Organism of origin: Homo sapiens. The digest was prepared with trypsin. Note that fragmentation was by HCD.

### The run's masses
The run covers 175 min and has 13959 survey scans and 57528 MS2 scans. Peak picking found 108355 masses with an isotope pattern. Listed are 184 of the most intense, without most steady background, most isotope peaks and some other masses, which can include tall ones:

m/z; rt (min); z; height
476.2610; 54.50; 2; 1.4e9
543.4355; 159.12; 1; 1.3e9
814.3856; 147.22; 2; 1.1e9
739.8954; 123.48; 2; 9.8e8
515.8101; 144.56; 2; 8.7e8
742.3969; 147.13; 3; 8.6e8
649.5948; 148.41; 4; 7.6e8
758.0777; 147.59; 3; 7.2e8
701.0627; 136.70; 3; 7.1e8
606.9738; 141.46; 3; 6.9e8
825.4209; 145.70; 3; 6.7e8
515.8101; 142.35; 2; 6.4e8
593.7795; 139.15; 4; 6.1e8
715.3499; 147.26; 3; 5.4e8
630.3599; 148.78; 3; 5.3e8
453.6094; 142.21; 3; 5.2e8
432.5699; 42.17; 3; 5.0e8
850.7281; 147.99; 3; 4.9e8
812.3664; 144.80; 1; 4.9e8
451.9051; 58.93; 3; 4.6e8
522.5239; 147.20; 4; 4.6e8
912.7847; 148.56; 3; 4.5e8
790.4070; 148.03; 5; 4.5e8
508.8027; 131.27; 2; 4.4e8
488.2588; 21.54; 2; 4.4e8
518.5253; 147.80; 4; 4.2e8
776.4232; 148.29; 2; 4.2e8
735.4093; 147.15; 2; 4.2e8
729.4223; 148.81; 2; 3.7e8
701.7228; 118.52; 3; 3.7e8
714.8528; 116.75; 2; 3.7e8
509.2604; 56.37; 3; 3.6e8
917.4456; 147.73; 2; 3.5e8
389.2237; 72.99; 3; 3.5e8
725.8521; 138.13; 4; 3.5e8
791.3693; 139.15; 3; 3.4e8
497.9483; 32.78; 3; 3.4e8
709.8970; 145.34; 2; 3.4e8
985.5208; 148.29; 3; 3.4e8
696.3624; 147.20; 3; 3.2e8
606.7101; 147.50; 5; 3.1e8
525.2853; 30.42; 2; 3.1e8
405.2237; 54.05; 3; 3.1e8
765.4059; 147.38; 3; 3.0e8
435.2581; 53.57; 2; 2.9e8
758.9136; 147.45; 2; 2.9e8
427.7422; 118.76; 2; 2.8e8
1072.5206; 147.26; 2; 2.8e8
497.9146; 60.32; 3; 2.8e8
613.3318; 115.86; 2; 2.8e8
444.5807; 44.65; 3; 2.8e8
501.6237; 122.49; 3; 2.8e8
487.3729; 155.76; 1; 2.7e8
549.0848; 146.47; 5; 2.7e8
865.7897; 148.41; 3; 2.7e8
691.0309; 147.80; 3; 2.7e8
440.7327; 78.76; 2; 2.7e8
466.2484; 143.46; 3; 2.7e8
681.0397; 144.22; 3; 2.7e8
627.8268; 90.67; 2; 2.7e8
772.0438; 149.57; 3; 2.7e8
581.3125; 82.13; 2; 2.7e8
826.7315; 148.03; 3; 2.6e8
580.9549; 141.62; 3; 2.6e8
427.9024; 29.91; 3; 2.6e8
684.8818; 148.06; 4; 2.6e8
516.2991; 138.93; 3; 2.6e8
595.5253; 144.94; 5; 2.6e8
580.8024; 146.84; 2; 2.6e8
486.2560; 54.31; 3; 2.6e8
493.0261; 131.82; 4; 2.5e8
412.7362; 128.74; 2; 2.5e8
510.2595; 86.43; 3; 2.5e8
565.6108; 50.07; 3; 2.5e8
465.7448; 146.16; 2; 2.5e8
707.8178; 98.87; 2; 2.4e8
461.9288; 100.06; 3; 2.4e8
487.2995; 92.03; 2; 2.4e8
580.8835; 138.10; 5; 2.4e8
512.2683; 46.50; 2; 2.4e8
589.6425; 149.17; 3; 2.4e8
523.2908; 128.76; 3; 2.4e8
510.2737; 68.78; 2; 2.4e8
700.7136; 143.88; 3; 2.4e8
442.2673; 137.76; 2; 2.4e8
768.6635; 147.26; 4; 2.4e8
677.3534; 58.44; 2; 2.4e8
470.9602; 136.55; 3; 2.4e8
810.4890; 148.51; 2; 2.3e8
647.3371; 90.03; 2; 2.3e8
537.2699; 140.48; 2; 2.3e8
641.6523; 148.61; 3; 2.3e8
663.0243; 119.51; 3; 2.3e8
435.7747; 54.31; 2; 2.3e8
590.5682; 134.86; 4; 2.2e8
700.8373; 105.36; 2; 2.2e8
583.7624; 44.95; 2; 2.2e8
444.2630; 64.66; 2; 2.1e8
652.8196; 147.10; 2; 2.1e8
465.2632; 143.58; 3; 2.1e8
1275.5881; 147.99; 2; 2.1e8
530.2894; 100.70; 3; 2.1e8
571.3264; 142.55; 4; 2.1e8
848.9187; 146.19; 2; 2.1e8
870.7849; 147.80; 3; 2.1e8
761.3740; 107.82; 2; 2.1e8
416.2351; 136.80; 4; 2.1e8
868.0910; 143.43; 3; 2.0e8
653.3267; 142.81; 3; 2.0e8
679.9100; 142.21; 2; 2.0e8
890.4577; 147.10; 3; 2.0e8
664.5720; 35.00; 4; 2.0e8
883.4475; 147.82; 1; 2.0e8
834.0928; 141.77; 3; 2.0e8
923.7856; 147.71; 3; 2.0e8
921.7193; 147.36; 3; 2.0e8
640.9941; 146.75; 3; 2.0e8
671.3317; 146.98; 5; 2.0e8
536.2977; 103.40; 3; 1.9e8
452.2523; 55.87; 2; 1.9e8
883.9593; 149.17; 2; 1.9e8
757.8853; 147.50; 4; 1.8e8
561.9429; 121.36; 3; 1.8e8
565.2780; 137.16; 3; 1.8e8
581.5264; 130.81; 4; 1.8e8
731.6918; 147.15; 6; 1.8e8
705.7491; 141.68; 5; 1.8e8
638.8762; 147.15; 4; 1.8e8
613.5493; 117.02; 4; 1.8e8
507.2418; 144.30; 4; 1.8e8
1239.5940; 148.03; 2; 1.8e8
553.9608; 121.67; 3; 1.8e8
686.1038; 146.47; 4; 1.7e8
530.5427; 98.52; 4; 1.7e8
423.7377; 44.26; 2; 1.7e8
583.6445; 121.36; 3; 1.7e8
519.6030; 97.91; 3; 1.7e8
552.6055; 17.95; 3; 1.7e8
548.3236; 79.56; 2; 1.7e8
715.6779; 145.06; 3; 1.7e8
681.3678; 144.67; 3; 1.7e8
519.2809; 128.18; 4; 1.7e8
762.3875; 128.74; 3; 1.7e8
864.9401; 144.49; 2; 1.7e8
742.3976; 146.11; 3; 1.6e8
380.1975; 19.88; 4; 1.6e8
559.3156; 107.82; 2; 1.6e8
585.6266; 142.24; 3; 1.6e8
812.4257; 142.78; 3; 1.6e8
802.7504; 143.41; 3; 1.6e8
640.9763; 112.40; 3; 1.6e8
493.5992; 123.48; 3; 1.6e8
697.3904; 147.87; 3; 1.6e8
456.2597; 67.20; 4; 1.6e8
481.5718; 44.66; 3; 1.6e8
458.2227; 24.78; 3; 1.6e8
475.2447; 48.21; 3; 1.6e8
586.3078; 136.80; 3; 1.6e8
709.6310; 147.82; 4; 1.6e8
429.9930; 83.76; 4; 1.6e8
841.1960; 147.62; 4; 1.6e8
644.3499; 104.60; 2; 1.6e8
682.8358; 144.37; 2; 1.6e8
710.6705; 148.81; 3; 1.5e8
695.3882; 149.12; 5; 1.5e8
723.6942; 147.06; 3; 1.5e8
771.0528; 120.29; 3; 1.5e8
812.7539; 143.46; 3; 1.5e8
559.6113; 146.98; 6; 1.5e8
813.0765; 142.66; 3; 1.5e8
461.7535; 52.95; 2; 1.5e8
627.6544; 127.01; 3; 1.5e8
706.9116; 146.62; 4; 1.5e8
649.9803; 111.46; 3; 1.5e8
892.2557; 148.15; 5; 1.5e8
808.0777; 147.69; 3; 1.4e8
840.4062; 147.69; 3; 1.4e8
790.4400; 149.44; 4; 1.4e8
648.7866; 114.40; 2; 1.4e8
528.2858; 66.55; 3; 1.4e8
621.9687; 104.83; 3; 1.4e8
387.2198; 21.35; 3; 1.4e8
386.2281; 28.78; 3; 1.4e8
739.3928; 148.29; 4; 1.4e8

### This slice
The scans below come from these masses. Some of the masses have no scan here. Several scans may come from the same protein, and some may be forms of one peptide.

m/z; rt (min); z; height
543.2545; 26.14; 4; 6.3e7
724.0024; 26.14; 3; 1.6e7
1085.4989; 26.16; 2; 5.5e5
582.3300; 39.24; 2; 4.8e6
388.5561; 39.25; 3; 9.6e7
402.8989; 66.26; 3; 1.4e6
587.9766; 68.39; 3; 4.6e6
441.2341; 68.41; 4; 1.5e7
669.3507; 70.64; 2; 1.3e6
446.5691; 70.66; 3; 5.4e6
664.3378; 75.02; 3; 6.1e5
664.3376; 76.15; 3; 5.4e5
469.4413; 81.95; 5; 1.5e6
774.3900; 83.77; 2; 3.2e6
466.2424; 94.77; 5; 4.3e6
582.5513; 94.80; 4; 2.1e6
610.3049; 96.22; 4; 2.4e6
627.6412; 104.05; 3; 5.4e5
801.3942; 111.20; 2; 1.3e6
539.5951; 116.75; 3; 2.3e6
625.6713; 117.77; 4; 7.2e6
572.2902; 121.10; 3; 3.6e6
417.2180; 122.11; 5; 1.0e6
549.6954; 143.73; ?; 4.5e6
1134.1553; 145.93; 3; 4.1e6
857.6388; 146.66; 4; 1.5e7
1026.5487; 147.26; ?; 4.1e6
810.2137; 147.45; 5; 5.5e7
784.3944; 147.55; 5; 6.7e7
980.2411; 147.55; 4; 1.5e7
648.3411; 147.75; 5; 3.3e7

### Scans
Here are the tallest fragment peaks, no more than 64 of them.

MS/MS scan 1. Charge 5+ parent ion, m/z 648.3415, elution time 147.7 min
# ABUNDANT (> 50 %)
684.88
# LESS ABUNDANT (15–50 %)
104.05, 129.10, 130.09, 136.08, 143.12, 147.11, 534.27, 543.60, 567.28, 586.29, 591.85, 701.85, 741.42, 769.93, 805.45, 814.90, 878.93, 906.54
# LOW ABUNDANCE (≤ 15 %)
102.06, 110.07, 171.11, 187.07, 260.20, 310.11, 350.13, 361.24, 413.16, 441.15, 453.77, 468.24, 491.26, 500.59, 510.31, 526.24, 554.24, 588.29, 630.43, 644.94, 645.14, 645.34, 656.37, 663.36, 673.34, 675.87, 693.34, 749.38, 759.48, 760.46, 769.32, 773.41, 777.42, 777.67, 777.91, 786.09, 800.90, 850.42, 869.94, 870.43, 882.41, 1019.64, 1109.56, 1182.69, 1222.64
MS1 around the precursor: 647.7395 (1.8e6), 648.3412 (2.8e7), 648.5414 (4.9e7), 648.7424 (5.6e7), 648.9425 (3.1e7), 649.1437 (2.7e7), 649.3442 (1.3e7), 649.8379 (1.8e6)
Fragment annotation: 147.11 y_1+ +K, 260.20 y_2+ +L, 361.24 y_3+ +T, 630.43 y_5+ +RL, 759.48 y_6+ +E, 906.54 y_7+ +F, 453.77 y_7++, 510.31 y_8++ +L, 1182.69 y_9+ +Y, 591.85 y_9++, 656.37 y_10++ +E, 684.88 y_11++ +G, 741.42 y_12++ +L, 769.93 y_13++ +G, 805.45 y_14++ +A, 786.09 y_21+++, 441.15 b_4+, 554.24 b_5+ +L, 769.32 b_7+ +TN, 882.41 b_8+ +L, 588.29 b_10++ +HR, 673.34 b_12++ +LG, 701.85 b_13++ +G, 468.24 b_13+++, 500.59 b_14+++ +P, 814.90 b_15++ +E, 543.60 b_15+++, 850.42 b_16++ +A, 567.28 b_16+++, 878.93 b_17++ +G, 586.29 b_17+++, 129.10 y_1-H2O+, 130.09 y_1-NH3+, 675.87 y_11-H2O++, 693.34 b_13-NH3++, 413.16 a_4+, 526.24 a_5+, 644.94 precursor-NH3^5, 143.12 internal-LG-CO, 171.11 internal-LG, 187.07 internal-GE, 310.11 internal-GDH, 350.13 internal-GEY, 102.06 imm E, 104.05 imm M, 110.07 imm H, 136.08 imm Y, 645.14 precursor-NH3^5 M+1, 645.34 precursor-NH3^5 M+2
Match: MGDHLTNLHRLGGPEAGLGEYLFERLTLK [99%]
From: Ferritin light chain (FTL, P02792)

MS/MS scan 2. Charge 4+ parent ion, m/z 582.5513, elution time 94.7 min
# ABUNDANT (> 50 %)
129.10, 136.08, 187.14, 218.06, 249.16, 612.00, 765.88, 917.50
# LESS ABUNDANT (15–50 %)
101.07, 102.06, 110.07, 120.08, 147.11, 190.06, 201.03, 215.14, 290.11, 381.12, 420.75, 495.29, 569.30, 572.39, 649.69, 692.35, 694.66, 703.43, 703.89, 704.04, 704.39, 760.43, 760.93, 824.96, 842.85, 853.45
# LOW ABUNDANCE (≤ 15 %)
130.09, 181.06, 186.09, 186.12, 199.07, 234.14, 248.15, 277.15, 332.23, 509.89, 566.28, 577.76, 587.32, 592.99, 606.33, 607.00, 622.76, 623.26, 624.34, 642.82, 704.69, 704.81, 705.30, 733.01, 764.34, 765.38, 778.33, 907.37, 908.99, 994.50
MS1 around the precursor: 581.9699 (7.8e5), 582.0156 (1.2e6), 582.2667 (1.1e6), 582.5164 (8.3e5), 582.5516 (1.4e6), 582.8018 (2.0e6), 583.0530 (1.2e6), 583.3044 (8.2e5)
Fragment annotation: 147.11 y_1+ +K, 572.39 y_5+, 703.43 y_6+ +M, 420.75 y_7++ +H, 703.89 y_12++, 760.43 y_13++ +L, 824.96 y_14++ +E, 592.99 y_15+++ +Q, 917.50 y_16++ +G, 612.00 y_16+++, 649.69 y_17+++ +I, 704.04 y_18+++ +Y, 218.06 b_2+ +GC(cam), 381.12 b_3+ +Y, 129.10 y_1-H2O+, 130.09 y_1-NH3+, 908.99 y_16-NH3++, 190.06 a_2+, 186.09 internal-GQ, 187.14 internal-LT-CO, 215.14 internal-LT, 249.16 internal-YI-CO, 277.15 internal-YI, 101.07 imm Q, 102.06 imm E, 110.07 imm H, 136.08 imm Y, 760.93 y_13++ M+1
Match: GC(cam)YIGQELTARTHHMGVIRK [99%]
From: Iron-sulfur cluster assembly factor IBA57, mitochondrial (IBA57, Q5T440)

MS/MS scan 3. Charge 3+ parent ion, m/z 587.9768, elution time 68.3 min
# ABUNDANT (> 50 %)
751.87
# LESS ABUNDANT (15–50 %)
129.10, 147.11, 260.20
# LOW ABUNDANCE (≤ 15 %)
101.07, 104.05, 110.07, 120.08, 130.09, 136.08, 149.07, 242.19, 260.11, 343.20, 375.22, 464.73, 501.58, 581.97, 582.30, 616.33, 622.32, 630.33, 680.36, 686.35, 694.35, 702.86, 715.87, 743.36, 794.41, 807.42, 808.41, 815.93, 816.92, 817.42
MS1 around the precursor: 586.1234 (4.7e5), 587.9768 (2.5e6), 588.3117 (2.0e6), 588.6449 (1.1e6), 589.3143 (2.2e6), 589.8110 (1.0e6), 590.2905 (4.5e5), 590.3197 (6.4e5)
Fragment annotation: 147.11 y_1+ +K, 260.20 y_2+ +I, 375.22 y_3+ +D, 260.11 b_2+ +MQ, 464.73 b_8++, 630.33 b_11++ +ALF, 694.35 b_12++ +Q, 751.87 b_13++ +D, 808.41 b_14++ +I, 129.10 y_1-H2O+, 130.09 y_1-NH3+, 242.19 y_2-H2O+, 581.97 precursor-H2O+++, 582.30 precursor-NH3+++, 101.07 imm Q, 104.05 imm M, 120.08 imm F
Match: MQNQRGGRALFQDIK [99%]
From: Ferritin light chain (FTL, P02792)

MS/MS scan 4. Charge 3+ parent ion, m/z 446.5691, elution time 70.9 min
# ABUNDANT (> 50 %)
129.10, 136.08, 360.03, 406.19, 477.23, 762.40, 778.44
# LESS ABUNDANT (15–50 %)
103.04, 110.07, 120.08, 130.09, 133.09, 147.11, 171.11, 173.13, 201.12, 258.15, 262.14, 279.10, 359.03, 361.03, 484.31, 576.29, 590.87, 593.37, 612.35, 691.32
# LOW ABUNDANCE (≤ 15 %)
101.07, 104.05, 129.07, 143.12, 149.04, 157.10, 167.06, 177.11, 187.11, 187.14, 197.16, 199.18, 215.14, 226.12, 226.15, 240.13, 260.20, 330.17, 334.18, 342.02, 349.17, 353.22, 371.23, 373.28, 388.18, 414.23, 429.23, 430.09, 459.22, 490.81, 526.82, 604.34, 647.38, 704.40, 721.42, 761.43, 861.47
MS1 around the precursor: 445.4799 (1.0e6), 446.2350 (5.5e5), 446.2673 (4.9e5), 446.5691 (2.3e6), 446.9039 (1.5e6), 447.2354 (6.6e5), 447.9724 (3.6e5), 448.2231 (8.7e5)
Fragment annotation: 147.11 y_1+ +K, 262.14 y_2+ +D, 349.17 y_3+ +S, 406.19 y_4+ +G, 477.23 y_5+ +A, 576.29 y_6+ +V, 691.32 y_7+ +D, 258.15 b_2+ +KE, 371.23 b_3+ +L, 484.31 b_4+ +L, 647.38 b_5+ +Y, 762.40 b_6+ +D, 861.47 b_7+ +V, 129.10 y_1-H2O+, 130.09 y_1-NH3+, 388.18 y_4-H2O+, 459.22 y_5-H2O+, 240.13 b_2-H2O+, 353.22 b_3-H2O+, 177.11 b_3-H2O++, 101.07 internal-AG-CO, 129.07 internal-AG, 143.12 internal-VA-CO, 171.11 internal-VA, 279.10 internal-YD, 136.08 imm Y
Match: KELLYDVAGSDK [99%]
From: Phospholipase A and acyltransferase 3 (PLAAT3, P53816)

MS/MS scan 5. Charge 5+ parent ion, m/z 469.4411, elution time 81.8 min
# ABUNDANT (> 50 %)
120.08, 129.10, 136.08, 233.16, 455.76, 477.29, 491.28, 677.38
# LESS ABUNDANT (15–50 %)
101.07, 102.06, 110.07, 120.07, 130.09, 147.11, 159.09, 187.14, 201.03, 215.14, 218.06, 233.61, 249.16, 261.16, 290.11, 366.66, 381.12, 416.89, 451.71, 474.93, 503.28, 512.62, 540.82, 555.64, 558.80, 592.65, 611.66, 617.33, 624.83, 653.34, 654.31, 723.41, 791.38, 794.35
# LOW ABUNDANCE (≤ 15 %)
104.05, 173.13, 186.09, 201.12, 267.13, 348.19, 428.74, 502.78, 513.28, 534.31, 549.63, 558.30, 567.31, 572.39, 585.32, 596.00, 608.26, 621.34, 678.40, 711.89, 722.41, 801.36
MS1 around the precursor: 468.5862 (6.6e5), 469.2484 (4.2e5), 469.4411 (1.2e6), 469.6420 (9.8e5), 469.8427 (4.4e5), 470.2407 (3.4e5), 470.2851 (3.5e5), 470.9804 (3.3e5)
Compared with scan 2, the neutral mass is about 15.99 Da heavier. Recurring here: that scan's b_2+, b_3+, y_1+ and y_5+. Shifted by that mass, divided by the ion's charge: that scan's y_7++ to 428.74, y_12++ to 711.89, y_16+++ to 617.33.
Fragment annotation: 147.11 y_1+ +K, 572.39 y_5+, 428.74 y_7++ +HM(ox), 711.89 y_12++, 474.93 y_12+++, 512.62 y_13+++ +L, 555.64 y_14+++ +E, 617.33 y_16+++ +GQ, 218.06 b_2+ +GC(cam), 381.12 b_3+ +Y, 129.10 y_1-H2O+, 130.09 y_1-NH3+, 101.07 imm Q, 102.06 imm E, 104.05 imm M, 110.07 imm H, 136.08 imm Y
Match: GC(cam)YIGQELTARTHHM(ox)GVIRK [90%]
From: Iron-sulfur cluster assembly factor IBA57, mitochondrial (IBA57, Q5T440)

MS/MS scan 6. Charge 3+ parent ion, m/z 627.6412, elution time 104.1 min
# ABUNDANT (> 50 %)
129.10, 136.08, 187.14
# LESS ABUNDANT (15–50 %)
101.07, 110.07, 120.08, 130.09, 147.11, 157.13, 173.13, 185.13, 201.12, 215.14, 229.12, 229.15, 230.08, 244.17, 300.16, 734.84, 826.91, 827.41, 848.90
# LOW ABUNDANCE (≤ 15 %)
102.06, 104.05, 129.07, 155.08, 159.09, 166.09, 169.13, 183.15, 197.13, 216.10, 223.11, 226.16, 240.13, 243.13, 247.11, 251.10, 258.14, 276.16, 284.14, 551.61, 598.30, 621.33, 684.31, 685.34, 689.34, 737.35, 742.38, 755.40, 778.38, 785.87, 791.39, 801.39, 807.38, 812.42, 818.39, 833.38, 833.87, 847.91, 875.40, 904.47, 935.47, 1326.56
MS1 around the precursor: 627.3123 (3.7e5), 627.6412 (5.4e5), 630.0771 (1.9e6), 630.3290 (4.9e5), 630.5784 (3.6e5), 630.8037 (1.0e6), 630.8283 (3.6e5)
Fragment annotation: 147.11 y_1+ +K, 807.38 y_7+, 935.47 y_8+ +K, 684.31 y_12++, 734.84 y_13++ +T, 791.39 y_14++ +I, 848.90 y_15++ +D, 185.13 b_2+ +AL, 300.16 b_3+ +D, 129.10 y_1-H2O+, 130.09 y_1-NH3+, 801.39 b_15-H2O++, 157.13 a_2+, 102.06 imm E, 120.08 imm F
Match: ALDITSSEEKPDVSFDK [90%]
From: Complex I intermediate-associated protein 30, mitochondrial (NDUFAF1, Q9Y375)

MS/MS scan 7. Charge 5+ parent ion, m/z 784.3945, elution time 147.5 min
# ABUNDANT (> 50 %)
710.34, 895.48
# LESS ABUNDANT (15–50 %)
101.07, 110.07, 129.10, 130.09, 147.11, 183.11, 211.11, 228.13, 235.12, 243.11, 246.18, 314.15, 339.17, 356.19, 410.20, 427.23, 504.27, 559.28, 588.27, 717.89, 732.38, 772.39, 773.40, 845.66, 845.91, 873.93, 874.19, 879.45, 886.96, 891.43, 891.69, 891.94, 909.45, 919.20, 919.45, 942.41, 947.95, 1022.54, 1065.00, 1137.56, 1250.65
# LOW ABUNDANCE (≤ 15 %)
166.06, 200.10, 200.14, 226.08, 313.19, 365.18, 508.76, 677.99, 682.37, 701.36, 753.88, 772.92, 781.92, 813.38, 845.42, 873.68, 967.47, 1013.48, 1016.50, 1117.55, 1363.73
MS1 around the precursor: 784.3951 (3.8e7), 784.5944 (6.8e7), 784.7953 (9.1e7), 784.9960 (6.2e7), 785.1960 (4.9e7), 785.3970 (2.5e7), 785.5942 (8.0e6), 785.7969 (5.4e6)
Fragment annotation: 147.11 y_1+ +K, 246.18 y_2+ +V, 504.27 y_4+ +EE, 732.38 y_6+ +LD, 879.45 y_7+ +F, 1016.50 y_8+ +H, 508.76 y_8++, 1117.55 y_9+ +T, 559.28 y_9++, 753.88 y_12++ +FLE, 947.95 y_15++ +LC(cam)D, 677.99 y_16+++ +H, 1065.00 y_17++ +P, 710.34 y_17+++, 967.47 y_25+++, 228.13 b_2+ +LN, 356.19 b_3+ +Q, 427.23 b_4+ +A, 895.48 b_17++, 129.10 y_1-H2O+, 130.09 y_1-NH3+, 211.11 b_2-NH3+, 339.17 b_3-NH3+, 410.20 b_4-NH3+, 886.96 b_17-NH3++, 200.14 a_2+, 200.10 internal-QA, 235.12 internal-PH, 243.11 internal-NQ, 313.19 internal-QAL, 314.15 internal-NQA, 101.07 imm Q, 110.07 imm H
Match: LNQALLDLHALGSARTDPHLC(cam)DFLETHFLDEEVK [90%]
From: Ferritin light chain (FTL, P02792)

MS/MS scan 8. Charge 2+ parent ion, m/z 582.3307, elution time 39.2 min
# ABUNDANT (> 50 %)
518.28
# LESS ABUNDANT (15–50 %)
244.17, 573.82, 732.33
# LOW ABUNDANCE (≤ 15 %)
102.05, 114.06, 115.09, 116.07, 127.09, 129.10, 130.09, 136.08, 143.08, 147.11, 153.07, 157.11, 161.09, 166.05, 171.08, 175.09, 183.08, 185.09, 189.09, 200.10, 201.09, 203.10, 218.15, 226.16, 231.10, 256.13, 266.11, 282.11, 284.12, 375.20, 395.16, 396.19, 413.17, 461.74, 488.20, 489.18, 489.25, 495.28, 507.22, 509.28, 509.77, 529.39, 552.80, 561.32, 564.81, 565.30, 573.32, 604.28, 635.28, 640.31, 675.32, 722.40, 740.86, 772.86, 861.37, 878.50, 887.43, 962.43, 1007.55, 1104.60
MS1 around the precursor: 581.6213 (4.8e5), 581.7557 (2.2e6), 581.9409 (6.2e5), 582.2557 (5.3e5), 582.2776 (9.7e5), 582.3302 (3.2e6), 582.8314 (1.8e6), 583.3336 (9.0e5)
Fragment annotation: 147.11 y_1+ +K, 529.39 y_4+ +RLL, 878.50 y_7+ +GYE, 1007.55 y_8+ +E, 635.28 b_5+, 396.19 b_6++ +R, 509.28 b_8++ +LL, 129.10 y_1-H2O+, 130.09 y_1-NH3+, 495.28 y_8-H2O++, 887.43 b_7-NH3+, 573.32 precursor-H2O++, 573.82 precursor-NH3++, 102.05 imm E, 136.08 imm Y
Match: REGYERLLK [98%]
From: Ferritin light chain (FTL, P02792)

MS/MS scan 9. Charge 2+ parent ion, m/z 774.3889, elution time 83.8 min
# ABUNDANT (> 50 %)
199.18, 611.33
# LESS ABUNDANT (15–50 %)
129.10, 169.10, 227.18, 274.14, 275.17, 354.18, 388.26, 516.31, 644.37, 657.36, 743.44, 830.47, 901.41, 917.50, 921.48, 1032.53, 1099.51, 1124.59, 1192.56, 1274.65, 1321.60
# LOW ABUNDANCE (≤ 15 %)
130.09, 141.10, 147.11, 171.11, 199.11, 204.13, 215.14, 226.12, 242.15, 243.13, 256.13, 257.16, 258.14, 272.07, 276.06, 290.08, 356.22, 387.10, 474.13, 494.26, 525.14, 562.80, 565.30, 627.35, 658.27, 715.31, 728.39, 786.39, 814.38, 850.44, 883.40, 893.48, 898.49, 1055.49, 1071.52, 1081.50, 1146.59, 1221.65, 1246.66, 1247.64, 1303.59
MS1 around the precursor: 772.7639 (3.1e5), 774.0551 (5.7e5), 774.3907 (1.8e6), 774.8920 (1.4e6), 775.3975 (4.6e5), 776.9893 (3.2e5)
Fragment annotation: 147.11 y_1+ +K, 275.17 y_2+ +Q, 388.26 y_3+ +L, 516.31 y_5+ +GA, 644.37 y_6+ +Q, 743.44 y_7+ +V, 830.47 y_8+ +S, 917.50 y_9+ +S, 1032.53 y_10+ +D, 1192.56 y_11+ +C(cam), 1321.60 y_12+ +E, 227.18 b_2+ +LL, 356.22 b_3+ +E, 129.10 y_1-H2O+, 130.09 y_1-NH3+, 257.16 y_2-H2O+, 258.14 y_2-NH3+, 627.35 y_6-NH3+, 1303.59 y_12-H2O+, 199.18 a_2+, 215.14 internal-LE-CO, 242.15 internal-LQ, 243.13 internal-LE, 256.13 internal-SSV-H2O, 272.07 internal-EC(cam)-H2O, 274.14 internal-SSV, 276.06 internal-C(cam)D, 290.08 internal-EC(cam)
Match: LLEC(cam)DSSVQGALQK [99%]
From: Iron-sulfur cluster assembly factor IBA57, mitochondrial (IBA57, Q5T440)

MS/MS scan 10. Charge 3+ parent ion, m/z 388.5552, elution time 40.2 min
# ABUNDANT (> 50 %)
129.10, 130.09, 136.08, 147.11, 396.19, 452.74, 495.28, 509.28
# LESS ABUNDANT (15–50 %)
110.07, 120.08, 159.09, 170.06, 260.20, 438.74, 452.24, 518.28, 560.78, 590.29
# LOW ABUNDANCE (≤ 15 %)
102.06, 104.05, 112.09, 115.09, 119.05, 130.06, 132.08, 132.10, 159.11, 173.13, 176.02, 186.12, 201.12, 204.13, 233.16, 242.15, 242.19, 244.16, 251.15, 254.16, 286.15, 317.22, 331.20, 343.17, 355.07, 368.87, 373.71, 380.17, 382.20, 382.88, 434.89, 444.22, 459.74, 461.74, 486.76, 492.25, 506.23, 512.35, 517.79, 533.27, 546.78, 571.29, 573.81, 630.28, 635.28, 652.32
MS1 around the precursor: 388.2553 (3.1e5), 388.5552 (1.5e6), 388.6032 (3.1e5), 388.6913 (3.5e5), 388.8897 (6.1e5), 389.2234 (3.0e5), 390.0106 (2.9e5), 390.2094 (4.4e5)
The same neutral mass as scan 8, at another charge. Recurring here: scan 8's b_5+, b_6++, b_8++ and y_1+.
Fragment annotation: 147.11 y_1+ +K, 260.20 y_2+ +L, 286.15 b_2+ +RE, 343.17 b_3+ +G, 506.23 b_4+ +Y, 635.28 b_5+ +E, 396.19 b_6++ +R, 452.74 b_7++ +L, 509.28 b_8++ +L, 129.10 y_1-H2O+, 130.09 y_1-NH3+, 242.19 y_2-H2O+, 512.35 y_4-NH3+, 495.28 y_8-H2O++, 444.22 b_7-NH3++, 382.88 precursor-NH3+++, 102.06 imm E, 112.09 imm R-NH3, 136.08 imm Y
Match: REGYERLLK [99%]
From: Ferritin light chain (FTL, P02792)

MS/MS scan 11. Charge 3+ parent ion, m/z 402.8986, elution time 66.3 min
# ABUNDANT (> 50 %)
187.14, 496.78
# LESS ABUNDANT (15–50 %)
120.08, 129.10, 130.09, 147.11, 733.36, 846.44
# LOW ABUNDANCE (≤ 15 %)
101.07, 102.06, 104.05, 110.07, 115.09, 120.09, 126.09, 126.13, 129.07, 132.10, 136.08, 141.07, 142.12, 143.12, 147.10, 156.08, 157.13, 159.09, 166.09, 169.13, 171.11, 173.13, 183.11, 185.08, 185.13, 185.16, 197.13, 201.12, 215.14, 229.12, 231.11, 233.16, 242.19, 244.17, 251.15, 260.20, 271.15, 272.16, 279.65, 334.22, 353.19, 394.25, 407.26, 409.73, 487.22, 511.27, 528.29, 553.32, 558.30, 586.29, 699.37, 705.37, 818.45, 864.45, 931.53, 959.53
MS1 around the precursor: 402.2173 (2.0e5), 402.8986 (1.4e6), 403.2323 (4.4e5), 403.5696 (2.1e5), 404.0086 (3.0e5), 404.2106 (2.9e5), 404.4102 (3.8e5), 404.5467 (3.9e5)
Fragment annotation: 147.11 y_1+ +K, 260.20 y_2+ +L, 407.26 y_3+ +F, 496.78 y_9++, 553.32 y_10++ +I, 215.14 b_2+ +TI, 272.16 b_3+ +G, 129.10 y_1-H2O+, 130.09 y_1-NH3+, 242.19 y_2-H2O+, 197.13 b_2-H2O+, 187.14 a_2+, 244.17 a_3+, 143.12 internal-IG-CO, 171.11 internal-IG, 201.12 internal-EV-CO, 229.12 internal-EV, 271.15 internal-GGR, 102.06 imm E, 120.08 imm F
Match: TIGGRSEVFLK [90%]
From: Complex I intermediate-associated protein 30, mitochondrial (NDUFAF1, Q9Y375)

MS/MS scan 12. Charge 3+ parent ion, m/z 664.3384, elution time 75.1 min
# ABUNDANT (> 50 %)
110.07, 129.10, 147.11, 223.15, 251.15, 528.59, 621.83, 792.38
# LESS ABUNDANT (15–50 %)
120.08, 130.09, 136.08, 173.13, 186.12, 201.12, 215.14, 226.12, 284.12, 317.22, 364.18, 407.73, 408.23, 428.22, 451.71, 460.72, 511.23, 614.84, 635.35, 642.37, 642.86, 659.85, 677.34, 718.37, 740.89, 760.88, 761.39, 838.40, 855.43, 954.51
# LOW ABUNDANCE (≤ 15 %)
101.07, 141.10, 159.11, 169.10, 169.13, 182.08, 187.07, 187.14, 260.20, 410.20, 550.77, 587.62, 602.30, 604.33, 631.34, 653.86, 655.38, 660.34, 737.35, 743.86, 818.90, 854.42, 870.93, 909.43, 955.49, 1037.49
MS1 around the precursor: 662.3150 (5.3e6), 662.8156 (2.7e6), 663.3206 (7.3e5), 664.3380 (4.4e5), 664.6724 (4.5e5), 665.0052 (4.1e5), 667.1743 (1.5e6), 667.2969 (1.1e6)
Fragment annotation: 147.11 y_1+ +K, 260.20 y_2+ +I, 317.22 y_3+ +G, 159.11 y_3++, 604.33 y_6+ +ATD, 718.37 y_7+ +N, 855.43 y_8+ +H, 428.22 y_8++, 954.51 y_9+ +V, 740.89 y_14++, 870.93 y_16++ +ME, 251.15 b_2+ +HL, 511.23 b_4+ +ME, 129.10 y_1-H2O+, 130.09 y_1-NH3+, 838.40 y_8-NH3+, 364.18 b_3-H2O+, 410.20 b_7-H2O++, 460.72 b_8-H2O++, 223.15 a_2+, 173.13 internal-TV-CO, 201.12 internal-TV, 226.12 internal-PQ, 101.07 imm Q, 110.07 imm H
Match: HLMEPQTTVVHNATDGIK [99%]
From: Isoform 5 of Calcium/calmodulin-dependent protein kinase type II subunit gamma (CAMK2G, Q13555-5)

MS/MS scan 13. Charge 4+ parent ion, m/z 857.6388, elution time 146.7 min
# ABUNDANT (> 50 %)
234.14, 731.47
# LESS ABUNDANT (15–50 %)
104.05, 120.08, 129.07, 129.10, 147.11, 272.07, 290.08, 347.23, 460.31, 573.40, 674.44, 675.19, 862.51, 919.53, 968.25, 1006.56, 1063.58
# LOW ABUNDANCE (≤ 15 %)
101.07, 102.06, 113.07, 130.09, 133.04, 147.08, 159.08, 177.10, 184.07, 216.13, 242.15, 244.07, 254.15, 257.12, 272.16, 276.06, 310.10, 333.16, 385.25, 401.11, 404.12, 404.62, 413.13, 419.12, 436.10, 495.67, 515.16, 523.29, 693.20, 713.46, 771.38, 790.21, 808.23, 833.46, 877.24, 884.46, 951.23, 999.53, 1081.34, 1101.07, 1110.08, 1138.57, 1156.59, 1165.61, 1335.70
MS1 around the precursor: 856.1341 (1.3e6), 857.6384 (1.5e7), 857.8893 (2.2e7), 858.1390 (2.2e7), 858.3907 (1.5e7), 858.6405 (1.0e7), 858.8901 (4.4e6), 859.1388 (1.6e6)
Fragment annotation: 147.11 y_1+ +K, 234.14 y_2+ +S, 347.23 y_3+ +I, 460.31 y_4+ +L, 573.40 y_5+ +L, 674.44 y_6+ +T, 731.47 y_7+ +G, 862.51 y_8+ +M, 919.53 y_9+ +G, 1006.56 y_10+ +S, 1063.58 y_11+ +G, 1335.70 y_15+, 1110.08 y_23++, 290.08 b_2+ +EC(cam), 419.12 b_3+ +E, 693.20 b_5+ +NC(cam), 808.23 b_6+ +D, 968.25 b_7+ +C(cam), 1081.34 b_8+ +L, 129.10 y_1-H2O+, 130.09 y_1-NH3+, 216.13 y_2-H2O+, 713.46 y_7-H2O+, 523.29 y_11-H2O++, 1101.07 y_23-H2O++, 272.07 b_2-H2O+, 401.11 b_3-H2O+, 515.16 b_4-H2O+, 675.19 b_5-H2O+, 790.21 b_6-H2O+, 951.23 b_7-NH3+, 102.06 a_1+, 159.08 internal-GT, 242.15 internal-LQ, 254.15 internal-GTL-H2O, 272.16 internal-GTL, 276.06 internal-C(cam)D, 333.16 internal-QGF, 385.25 internal-GTLL, 404.12 internal-C(cam)EN, 436.10 internal-C(cam)DC(cam), 101.07 imm Q, 104.05 imm M, 120.08 imm F, 133.04 imm C(cam)
Match: EC(cam)ENC(cam)DC(cam)LQGFQLTHSLGGGTGSGMGTLLISK [99%]
From: Tubulin beta-3 chain (TUBB3, Q13509)

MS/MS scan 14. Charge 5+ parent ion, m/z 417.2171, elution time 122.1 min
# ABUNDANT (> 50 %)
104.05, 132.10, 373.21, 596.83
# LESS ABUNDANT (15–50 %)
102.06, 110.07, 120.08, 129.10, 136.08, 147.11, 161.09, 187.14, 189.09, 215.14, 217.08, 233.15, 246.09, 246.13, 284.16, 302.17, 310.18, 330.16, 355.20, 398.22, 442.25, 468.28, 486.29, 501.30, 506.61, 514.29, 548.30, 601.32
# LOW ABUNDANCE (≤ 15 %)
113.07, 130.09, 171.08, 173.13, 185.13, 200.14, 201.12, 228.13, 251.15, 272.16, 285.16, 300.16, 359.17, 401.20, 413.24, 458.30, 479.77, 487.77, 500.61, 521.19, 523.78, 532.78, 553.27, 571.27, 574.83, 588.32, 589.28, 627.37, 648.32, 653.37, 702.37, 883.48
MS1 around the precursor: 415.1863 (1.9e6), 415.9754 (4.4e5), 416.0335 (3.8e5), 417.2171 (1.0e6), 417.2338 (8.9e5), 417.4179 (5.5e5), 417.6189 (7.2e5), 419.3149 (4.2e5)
Fragment annotation: 147.11 y_1+ +K, 310.18 y_2+ +Y, 548.30 y_8++, 596.83 y_9++ +P, 398.22 y_9+++, 653.37 y_10++ +L, 246.09 b_2+ +MN, 359.17 b_3+ +I, 129.10 y_1-H2O+, 130.09 y_1-NH3+, 588.32 y_9-NH3++, 285.16 internal-NIG, 102.06 imm E, 104.05 imm M, 110.07 imm H, 136.08 imm Y
Match: MNIGMETLPHERLLHYK [99%]
From: Adhesion G protein-coupled receptor B3 (ADGRB3, O60242)

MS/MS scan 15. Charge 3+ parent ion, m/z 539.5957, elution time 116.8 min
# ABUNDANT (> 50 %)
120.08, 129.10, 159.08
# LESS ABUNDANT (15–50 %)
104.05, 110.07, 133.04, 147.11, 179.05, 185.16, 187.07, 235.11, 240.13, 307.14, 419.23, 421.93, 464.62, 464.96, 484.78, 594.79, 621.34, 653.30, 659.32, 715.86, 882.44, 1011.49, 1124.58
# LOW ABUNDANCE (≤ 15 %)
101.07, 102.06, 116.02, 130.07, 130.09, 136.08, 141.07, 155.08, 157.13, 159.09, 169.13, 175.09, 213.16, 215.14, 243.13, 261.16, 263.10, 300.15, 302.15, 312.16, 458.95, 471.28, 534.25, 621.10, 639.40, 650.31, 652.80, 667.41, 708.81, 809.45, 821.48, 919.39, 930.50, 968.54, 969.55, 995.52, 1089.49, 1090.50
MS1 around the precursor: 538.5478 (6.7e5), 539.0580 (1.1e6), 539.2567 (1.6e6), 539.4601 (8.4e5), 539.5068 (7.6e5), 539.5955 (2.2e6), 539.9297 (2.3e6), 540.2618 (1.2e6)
Fragment annotation: 179.05 y_1+ +C(cam), 307.14 y_2+ +K, 919.39 y_7+, 594.79 y_9++ +LR, 659.32 y_10++ +E, 715.86 y_11++ +L, 187.07 b_2+ +DA, 300.15 b_3+ +L, 995.52 b_9+, 650.31 y_10-H2O++, 159.08 a_2+, 102.06 imm E, 133.04 imm C(cam), 159.09 imm W
Match: DALELRPAEWEKC(cam) [99%]
From: Adhesion G protein-coupled receptor B3 (ADGRB3, O60242)

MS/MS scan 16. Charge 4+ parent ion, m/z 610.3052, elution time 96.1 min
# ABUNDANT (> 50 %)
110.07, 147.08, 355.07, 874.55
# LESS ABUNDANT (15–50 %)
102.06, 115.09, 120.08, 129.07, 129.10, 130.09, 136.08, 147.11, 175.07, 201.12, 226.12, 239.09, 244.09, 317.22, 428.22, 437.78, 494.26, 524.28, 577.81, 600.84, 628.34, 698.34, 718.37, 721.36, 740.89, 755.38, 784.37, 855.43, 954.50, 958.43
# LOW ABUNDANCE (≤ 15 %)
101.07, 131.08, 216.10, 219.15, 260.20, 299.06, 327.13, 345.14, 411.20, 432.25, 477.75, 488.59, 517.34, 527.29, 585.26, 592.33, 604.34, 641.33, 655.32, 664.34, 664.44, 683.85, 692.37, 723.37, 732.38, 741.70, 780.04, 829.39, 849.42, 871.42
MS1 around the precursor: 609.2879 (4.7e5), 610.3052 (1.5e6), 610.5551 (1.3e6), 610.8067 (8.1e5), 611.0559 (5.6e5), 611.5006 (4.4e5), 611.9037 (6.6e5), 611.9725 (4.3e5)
Compared with scan 12, this peptide measures about 447.20 Da heavier. Shared peaks include that scan's y_2+, y_3+, y_6+, y_7+, y_8+, y_8++, y_9+ and y_14++. Shifted by that mass: scan 12's b_2+ to 698.34 (b_7+ here), b_4+ to 958.43 (b_9+ here).
Fragment annotation: 147.11 y_1+ +K, 260.20 y_2+ +I, 317.22 y_3+ +G, 432.25 y_4+ +D, 604.34 y_6+ +AT, 718.37 y_7+ +N, 855.43 y_8+ +H, 428.22 y_8++, 954.50 y_9+ +V, 477.75 y_9++, 527.29 y_10++ +V, 577.81 y_11++ +T, 628.34 y_12++ +T, 692.37 y_13++ +Q, 740.89 y_14++ +P, 494.26 y_14+++, 664.34 y_18+++, 755.38 y_21+++ +SSV, 175.07 b_2+ +SS, 585.26 b_6+, 698.34 b_7+ +L, 829.39 b_8+ +M, 958.43 b_9+ +E, 129.10 y_1-H2O+, 130.09 y_1-NH3+, 683.85 y_13-NH3++, 732.38 y_14-NH3++, 244.09 b_3-H2O+, 147.08 a_2+, 201.12 internal-TV, 226.12 internal-PQ, 345.14 internal-ATDG, 411.20 internal-SSVH, 101.07 imm Q, 102.06 imm E, 110.07 imm H
Match: SSSSVHLMEPQTTVVHNATDGIK [99%]
From: Isoform 5 of Calcium/calmodulin-dependent protein kinase type II subunit gamma (CAMK2G, Q13555-5)

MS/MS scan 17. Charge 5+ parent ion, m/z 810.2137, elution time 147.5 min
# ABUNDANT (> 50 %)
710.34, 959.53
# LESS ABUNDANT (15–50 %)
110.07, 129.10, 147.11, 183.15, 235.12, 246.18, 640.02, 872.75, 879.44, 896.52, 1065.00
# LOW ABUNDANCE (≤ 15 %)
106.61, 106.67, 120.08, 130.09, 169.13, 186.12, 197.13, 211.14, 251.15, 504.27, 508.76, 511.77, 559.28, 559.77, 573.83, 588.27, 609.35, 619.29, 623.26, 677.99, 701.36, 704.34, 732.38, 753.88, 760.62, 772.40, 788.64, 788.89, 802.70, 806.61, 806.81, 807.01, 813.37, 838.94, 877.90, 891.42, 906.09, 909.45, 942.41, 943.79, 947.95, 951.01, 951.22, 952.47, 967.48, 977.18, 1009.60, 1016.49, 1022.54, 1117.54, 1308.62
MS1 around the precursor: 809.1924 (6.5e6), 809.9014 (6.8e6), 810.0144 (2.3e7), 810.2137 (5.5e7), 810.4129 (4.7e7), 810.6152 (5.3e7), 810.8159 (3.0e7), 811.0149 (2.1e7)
Fragment annotation: 147.11 y_1+ +K, 246.18 y_2+ +V, 504.27 y_4+ +EE, 619.29 y_5+ +D, 732.38 y_6+ +L, 879.44 y_7+ +F, 1016.49 y_8+ +H, 508.76 y_8++, 1117.54 y_9+ +T, 559.28 y_9++, 753.88 y_12++ +FLE, 947.95 y_15++ +LC(cam)D, 677.99 y_16+++ +H, 1065.00 y_17++ +P, 710.34 y_17+++, 906.09 y_23+++, 943.79 y_24+++ +L, 967.48 y_25+++ +A, 896.52 b_8+, 1009.60 b_9+ +L, 573.83 b_10++ +H, 609.35 b_11++ +A, 959.53 b_18++, 640.02 b_18+++, 977.18 b_26+++, 129.10 y_1-H2O+, 130.09 y_1-NH3+, 951.01 b_18-NH3++, 806.61 precursor-NH3^5, 235.12 internal-PH, 251.15 internal-LH, 623.26 internal-PHLC(cam)D, 110.07 imm H, 120.08 imm F, 806.81 precursor-NH3^5 M+1, 807.01 precursor-NH3^5 M+2
Match: KLNQALLDLHALGSARTDPHLC(cam)DFLETHFLDEEVK at M+1 [99%]
From: Ferritin light chain (FTL, P02792)

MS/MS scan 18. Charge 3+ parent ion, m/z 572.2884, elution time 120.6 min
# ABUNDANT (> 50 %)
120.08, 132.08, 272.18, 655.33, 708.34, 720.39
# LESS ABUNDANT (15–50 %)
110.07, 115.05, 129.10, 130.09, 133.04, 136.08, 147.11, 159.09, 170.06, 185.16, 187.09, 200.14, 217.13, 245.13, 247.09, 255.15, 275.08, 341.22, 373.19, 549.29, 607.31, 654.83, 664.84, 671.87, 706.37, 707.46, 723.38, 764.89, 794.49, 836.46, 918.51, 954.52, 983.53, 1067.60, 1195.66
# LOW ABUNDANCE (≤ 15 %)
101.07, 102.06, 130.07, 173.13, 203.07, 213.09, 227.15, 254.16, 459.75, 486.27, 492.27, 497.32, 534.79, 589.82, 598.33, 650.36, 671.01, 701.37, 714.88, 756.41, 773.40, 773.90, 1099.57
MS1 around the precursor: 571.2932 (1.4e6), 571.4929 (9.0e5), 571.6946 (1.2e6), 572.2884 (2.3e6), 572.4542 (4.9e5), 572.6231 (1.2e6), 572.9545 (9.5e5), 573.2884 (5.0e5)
Fragment annotation: 147.11 y_1+ +K, 723.38 y_5+, 836.46 y_6+ +I, 983.53 y_7+ +F, 492.27 y_7++, 607.31 y_9++ +TE, 708.34 y_11++ +SD, 764.89 y_12++ +I, 129.10 y_1-H2O+, 130.09 y_1-NH3+, 272.18 a_2+, 101.07 imm Q, 102.06 imm E, 120.08 imm F, 136.08 imm Y, 159.09 imm W
Match: WISDTEFIYREQK [90%]
From: A-type potassium channel modulatory protein DPP6 (DPP6, P42658)
Looks chimeric with: NC(cam)PFQLC(cam)SPIRPPK/3 at m/z 571.96, with 275.08 b_2+, 341.22 y_3+, 497.32 y_4+, 707.46 y_6+, 794.49 y_7+, 954.52 y_8+, 1067.60 y_9+, 1195.66 y_10+

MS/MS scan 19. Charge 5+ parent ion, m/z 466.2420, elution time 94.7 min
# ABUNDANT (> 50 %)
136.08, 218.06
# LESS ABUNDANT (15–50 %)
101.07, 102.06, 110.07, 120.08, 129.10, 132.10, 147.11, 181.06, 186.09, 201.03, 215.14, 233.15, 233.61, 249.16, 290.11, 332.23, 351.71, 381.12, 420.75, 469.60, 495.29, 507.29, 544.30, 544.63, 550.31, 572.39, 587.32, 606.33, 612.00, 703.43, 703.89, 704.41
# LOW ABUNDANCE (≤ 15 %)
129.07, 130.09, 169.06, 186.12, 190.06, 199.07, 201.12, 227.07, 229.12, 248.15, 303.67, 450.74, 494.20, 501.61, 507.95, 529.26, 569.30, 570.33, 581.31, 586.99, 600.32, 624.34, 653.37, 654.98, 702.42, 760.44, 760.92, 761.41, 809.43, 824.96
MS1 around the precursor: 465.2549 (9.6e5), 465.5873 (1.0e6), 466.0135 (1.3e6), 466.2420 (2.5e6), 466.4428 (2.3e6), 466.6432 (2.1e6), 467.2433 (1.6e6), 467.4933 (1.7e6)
Same neutral mass as scan 2, in a different charge state and at about the same time. Shared peaks include scan 2's y_1+, y_5+, y_6+, y_7++, y_12++, y_13++, y_14++ and y_16+++.
Fragment annotation: 147.11 y_1+ +K, 572.39 y_5+, 703.43 y_6+ +M, 420.75 y_7++ +H, 653.37 y_11++, 703.89 y_12++ +T, 469.60 y_12+++, 760.44 y_13++ +L, 507.29 y_13+++, 824.96 y_14++ +E, 550.31 y_14+++, 612.00 y_16+++ +GQ, 218.06 b_2+ +GC(cam), 381.12 b_3+ +Y, 494.20 b_4+ +I, 129.10 y_1-H2O+, 130.09 y_1-NH3+, 190.06 a_2+, 186.09 internal-GQ, 215.14 internal-LT, 101.07 imm Q, 102.06 imm E, 110.07 imm H, 136.08 imm Y
Match: GC(cam)YIGQELTARTHHMGVIRK [99%]
From: Iron-sulfur cluster assembly factor IBA57, mitochondrial (IBA57, Q5T440)

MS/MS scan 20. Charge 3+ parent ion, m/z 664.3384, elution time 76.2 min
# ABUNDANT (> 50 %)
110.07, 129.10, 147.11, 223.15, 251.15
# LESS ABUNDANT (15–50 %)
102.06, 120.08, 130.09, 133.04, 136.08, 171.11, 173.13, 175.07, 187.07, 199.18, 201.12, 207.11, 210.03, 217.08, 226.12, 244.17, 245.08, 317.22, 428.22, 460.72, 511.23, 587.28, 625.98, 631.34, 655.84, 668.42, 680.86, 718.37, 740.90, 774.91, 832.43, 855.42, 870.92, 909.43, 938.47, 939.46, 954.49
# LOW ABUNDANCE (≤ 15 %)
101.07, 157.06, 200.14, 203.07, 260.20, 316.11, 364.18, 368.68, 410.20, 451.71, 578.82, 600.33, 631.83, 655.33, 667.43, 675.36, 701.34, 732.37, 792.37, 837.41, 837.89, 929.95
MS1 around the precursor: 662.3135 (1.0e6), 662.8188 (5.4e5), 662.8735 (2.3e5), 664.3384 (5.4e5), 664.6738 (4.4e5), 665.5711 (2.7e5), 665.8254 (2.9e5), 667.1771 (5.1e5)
Same precursor as scan 12. Shared peaks include scan 12's y_1+, y_2+, y_3+, y_7+, y_8+, y_8++, y_9+ and y_14++.
Fragment annotation: 147.11 y_1+ +K, 260.20 y_2+ +I, 317.22 y_3+ +G, 718.37 y_7+, 855.42 y_8+ +H, 428.22 y_8++, 954.49 y_9+ +V, 740.90 y_14++, 251.15 b_2+ +HL, 511.23 b_4+ +ME, 368.68 b_6++ +PQ, 129.10 y_1-H2O+, 130.09 y_1-NH3+, 701.34 y_7-NH3+, 364.18 b_3-H2O+, 410.20 b_7-H2O++, 460.72 b_8-H2O++, 223.15 a_2+, 171.11 internal-GI, 173.13 internal-TV-CO, 201.12 internal-TV, 217.08 internal-TD, 226.12 internal-PQ, 101.07 imm Q, 102.06 imm E, 110.07 imm H
Match: HLMEPQTTVVHNATDGIK [99%]
From: Isoform 5 of Calcium/calmodulin-dependent protein kinase type II subunit gamma (CAMK2G, Q13555-5)

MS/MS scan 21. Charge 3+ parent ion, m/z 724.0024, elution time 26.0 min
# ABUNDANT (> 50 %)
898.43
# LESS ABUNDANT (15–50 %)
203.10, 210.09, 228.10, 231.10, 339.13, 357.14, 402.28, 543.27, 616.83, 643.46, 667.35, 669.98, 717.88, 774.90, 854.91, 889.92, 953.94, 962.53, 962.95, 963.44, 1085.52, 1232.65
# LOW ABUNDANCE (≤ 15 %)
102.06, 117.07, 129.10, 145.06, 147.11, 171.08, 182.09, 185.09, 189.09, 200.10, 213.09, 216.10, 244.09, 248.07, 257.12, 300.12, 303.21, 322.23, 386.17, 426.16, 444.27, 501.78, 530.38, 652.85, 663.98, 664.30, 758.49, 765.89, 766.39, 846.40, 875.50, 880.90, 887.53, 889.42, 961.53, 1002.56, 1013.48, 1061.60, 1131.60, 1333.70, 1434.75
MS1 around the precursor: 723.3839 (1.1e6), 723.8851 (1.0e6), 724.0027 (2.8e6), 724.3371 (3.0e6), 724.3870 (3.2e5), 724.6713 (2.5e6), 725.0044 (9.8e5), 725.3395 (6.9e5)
Fragment annotation: 147.11 y_1+ +K, 303.21 y_2+ +R, 402.28 y_3+ +V, 530.38 y_4+ +K, 643.46 y_5+ +L, 322.23 y_5++, 758.49 y_6+ +D, 887.53 y_7+ +E, 444.27 y_7++, 1002.56 y_8+ +D, 501.78 y_8++, 1131.60 y_9+ +E, 1232.65 y_10+ +T, 616.83 y_10++, 1333.70 y_11+ +T, 667.35 y_11++, 1434.75 y_12+ +T, 717.88 y_12++, 774.90 y_13++ +N, 854.91 y_14++ +C(cam), 898.43 y_15++ +S, 962.95 y_16++ +E, 1013.48 y_17++ +T, 145.06 b_2+ +GS, 129.10 y_1-H2O+, 765.89 y_13-H2O++, 766.39 y_13-NH3++, 846.40 y_14-NH3++, 889.42 y_15-H2O++, 889.92 y_15-NH3++, 953.94 y_16-H2O++, 228.10 b_3-H2O+, 357.14 b_4-H2O+, 117.07 a_2+, 171.08 internal-ST-H2O, 185.09 internal-TT-H2O, 189.09 internal-ST, 203.10 internal-TT, 213.09 internal-TE-H2O, 216.10 internal-NT, 231.10 internal-TE, 248.07 internal-SC(cam), 102.06 imm E
Match: GSTESC(cam)NTTTEDEDLKVRK [99%]
From: Isoform 5 of Calcium/calmodulin-dependent protein kinase type II subunit gamma (CAMK2G, Q13555-5)

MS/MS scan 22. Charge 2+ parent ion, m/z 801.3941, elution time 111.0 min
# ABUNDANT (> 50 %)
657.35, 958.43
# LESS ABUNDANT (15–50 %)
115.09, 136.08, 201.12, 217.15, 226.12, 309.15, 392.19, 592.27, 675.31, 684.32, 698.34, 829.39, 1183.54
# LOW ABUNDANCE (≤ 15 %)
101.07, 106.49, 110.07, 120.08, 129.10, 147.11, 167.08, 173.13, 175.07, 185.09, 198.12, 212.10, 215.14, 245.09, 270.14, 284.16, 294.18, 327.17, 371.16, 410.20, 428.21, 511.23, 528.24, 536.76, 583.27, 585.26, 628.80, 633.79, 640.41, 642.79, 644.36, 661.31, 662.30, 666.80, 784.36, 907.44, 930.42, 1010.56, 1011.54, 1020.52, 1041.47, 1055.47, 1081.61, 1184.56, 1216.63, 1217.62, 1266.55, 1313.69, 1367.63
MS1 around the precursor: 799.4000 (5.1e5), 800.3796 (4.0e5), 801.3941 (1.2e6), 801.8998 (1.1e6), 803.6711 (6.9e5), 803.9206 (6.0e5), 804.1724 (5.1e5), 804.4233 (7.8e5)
Relative to scan 16, the neutral mass is about 836.42 Da lighter. Recurring here: scan 16's b_2+, b_6+, b_7+, b_8+ and b_9+.
Fragment annotation: 217.15 y_2+ +VV, 644.36 y_6+, 175.07 b_2+ +SS, 585.26 b_6+, 698.34 b_7+ +L, 829.39 b_8+ +M, 958.43 b_9+ +E, 1055.47 b_10+ +P, 528.24 b_10++, 1183.54 b_11+ +Q, 592.27 b_11++, 642.79 b_12++ +T, 583.27 b_11-H2O++, 633.79 b_12-H2O++, 1367.63 b_13-H2O+, 684.32 b_13-H2O++, 309.15 internal-PQT-H2O, 327.17 internal-PQT, 428.21 internal-PQTT, 511.23 internal-HLME, 101.07 imm Q, 110.07 imm H
Match: SSSSVHLMEPQTTVV [99%]
From: Isoform 5 of Calcium/calmodulin-dependent protein kinase type II subunit gamma (CAMK2G, Q13555-5)

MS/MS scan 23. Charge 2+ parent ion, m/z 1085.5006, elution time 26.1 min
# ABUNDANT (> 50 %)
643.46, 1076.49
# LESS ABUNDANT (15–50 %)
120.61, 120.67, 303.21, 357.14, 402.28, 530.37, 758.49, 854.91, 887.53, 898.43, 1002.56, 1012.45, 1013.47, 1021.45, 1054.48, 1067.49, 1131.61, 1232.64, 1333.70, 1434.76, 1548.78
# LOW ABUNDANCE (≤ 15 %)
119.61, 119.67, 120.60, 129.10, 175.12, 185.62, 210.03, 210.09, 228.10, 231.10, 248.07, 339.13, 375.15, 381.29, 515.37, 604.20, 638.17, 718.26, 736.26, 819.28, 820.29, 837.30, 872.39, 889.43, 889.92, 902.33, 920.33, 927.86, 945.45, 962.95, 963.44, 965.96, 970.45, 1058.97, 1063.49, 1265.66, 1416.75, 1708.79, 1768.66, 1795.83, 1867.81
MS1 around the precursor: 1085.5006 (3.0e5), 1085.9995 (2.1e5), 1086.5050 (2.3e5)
The same neutral mass as scan 21, at another charge and at about the same time. The peaks in common include scan 21's y_9+, y_10+, y_11+, y_12+, y_14++, y_15++, y_16++ and y_17++.
Fragment annotation: 303.21 y_2+ +RK, 402.28 y_3+ +V, 530.37 y_4+ +K, 643.46 y_5+ +L, 758.49 y_6+ +D, 887.53 y_7+ +E, 1002.56 y_8+ +D, 1131.61 y_9+ +E, 1232.64 y_10+ +T, 1333.70 y_11+ +T, 1434.76 y_12+ +T, 1548.78 y_13+ +N, 1708.79 y_14+ +C(cam), 854.91 y_14++, 1795.83 y_15+ +S, 898.43 y_15++, 962.95 y_16++ +E, 1013.47 y_17++ +T, 375.15 b_4+, 736.26 b_7+ +SC(cam)N, 837.30 b_8+ +T, 1867.81 b_17+, 1012.45 b_18++ +R, 129.10 y_1-H2O+, 1416.75 y_12-H2O+, 889.43 y_15-H2O++, 889.92 y_15-NH3++, 228.10 b_3-H2O+, 357.14 b_4-H2O+, 604.20 b_6-H2O+, 718.26 b_7-H2O+, 819.28 b_8-H2O+, 820.29 b_8-NH3+, 920.33 b_9-H2O+, 1076.49 precursor-H2O++, 231.10 internal-TE, 248.07 internal-SC(cam)
Match: GSTESC(cam)NTTTEDEDLKVRK [99%]
From: Isoform 5 of Calcium/calmodulin-dependent protein kinase type II subunit gamma (CAMK2G, Q13555-5)

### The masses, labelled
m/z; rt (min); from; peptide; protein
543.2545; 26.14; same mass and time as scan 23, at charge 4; GSTESC(cam)NTTTEDEDLKVRK; CAMK2G
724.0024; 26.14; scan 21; GSTESC(cam)NTTTEDEDLKVRK; CAMK2G
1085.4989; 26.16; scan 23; GSTESC(cam)NTTTEDEDLKVRK; CAMK2G
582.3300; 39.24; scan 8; REGYERLLK; FTL
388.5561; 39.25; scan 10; REGYERLLK; FTL
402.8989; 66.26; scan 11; TIGGRSEVFLK; NDUFAF1
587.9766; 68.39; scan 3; MQNQRGGRALFQDIK; FTL
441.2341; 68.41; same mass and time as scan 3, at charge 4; MQNQRGGRALFQDIK; FTL
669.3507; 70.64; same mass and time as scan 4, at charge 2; KELLYDVAGSDK; PLAAT3
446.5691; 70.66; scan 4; KELLYDVAGSDK; PLAAT3
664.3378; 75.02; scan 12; HLMEPQTTVVHNATDGIK; CAMK2G
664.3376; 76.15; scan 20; HLMEPQTTVVHNATDGIK; CAMK2G
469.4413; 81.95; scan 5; GC(cam)YIGQELTARTHHM(ox)GVIRK; IBA57
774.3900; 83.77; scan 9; LLEC(cam)DSSVQGALQK; IBA57
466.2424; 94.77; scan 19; GC(cam)YIGQELTARTHHMGVIRK; IBA57
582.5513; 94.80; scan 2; GC(cam)YIGQELTARTHHMGVIRK; IBA57
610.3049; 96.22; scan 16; SSSSVHLMEPQTTVVHNATDGIK; CAMK2G
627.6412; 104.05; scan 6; ALDITSSEEKPDVSFDK; NDUFAF1
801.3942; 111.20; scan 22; SSSSVHLMEPQTTVV; CAMK2G
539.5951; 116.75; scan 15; DALELRPAEWEKC(cam); ADGRB3
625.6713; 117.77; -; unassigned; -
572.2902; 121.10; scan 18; WISDTEFIYREQK; DPP6
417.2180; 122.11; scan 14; MNIGMETLPHERLLHYK; ADGRB3
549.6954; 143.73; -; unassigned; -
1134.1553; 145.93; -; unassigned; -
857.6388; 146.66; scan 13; EC(cam)ENC(cam)DC(cam)LQGFQLTHSLGGGTGSGMGTLLISK; TUBB3
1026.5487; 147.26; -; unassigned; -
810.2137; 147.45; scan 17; KLNQALLDLHALGSARTDPHLC(cam)DFLETHFLDEEVK at M+1; FTL
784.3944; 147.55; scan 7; LNQALLDLHALGSARTDPHLC(cam)DFLETHFLDEEVK; FTL
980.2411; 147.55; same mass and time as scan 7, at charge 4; LNQALLDLHALGSARTDPHLC(cam)DFLETHFLDEEVK; FTL
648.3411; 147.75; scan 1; MGDHLTNLHRLGGPEAGLGEYLFERLTLK; FTL

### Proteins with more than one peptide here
- Scans 1, 3, 7, 8, 10 and 17: 5 peptides of Ferritin light chain (FTL, P02792). These scans cover residues 60-83, 106-140 and 145-173 of its 175 residues.
- Scans 2, 5, 9 and 19: 2 peptides of Iron-sulfur cluster assembly factor IBA57, mitochondrial (IBA57, Q5T440). These scans cover residues 125-138 and 258-277 of its 356 residues.
- Scans 6 and 11: 2 peptides of Complex I intermediate-associated protein 30, mitochondrial (NDUFAF1, Q9Y375). These scans cover residues 68-84 and 143-153 of its 327 residues.
- Scans 12, 16, 20, 21, 22 and 23: 4 peptides of Isoform 5 of Calcium/calmodulin-dependent protein kinase type II subunit gamma (CAMK2G, Q13555-5). These scans cover residues 355-396 of its 527 residues.
- Scans 14 and 15: 2 peptides of Adhesion G protein-coupled receptor B3 (ADGRB3, O60242). These scans cover residues 1328-1344 and 1494-1506 of its 1522 residues.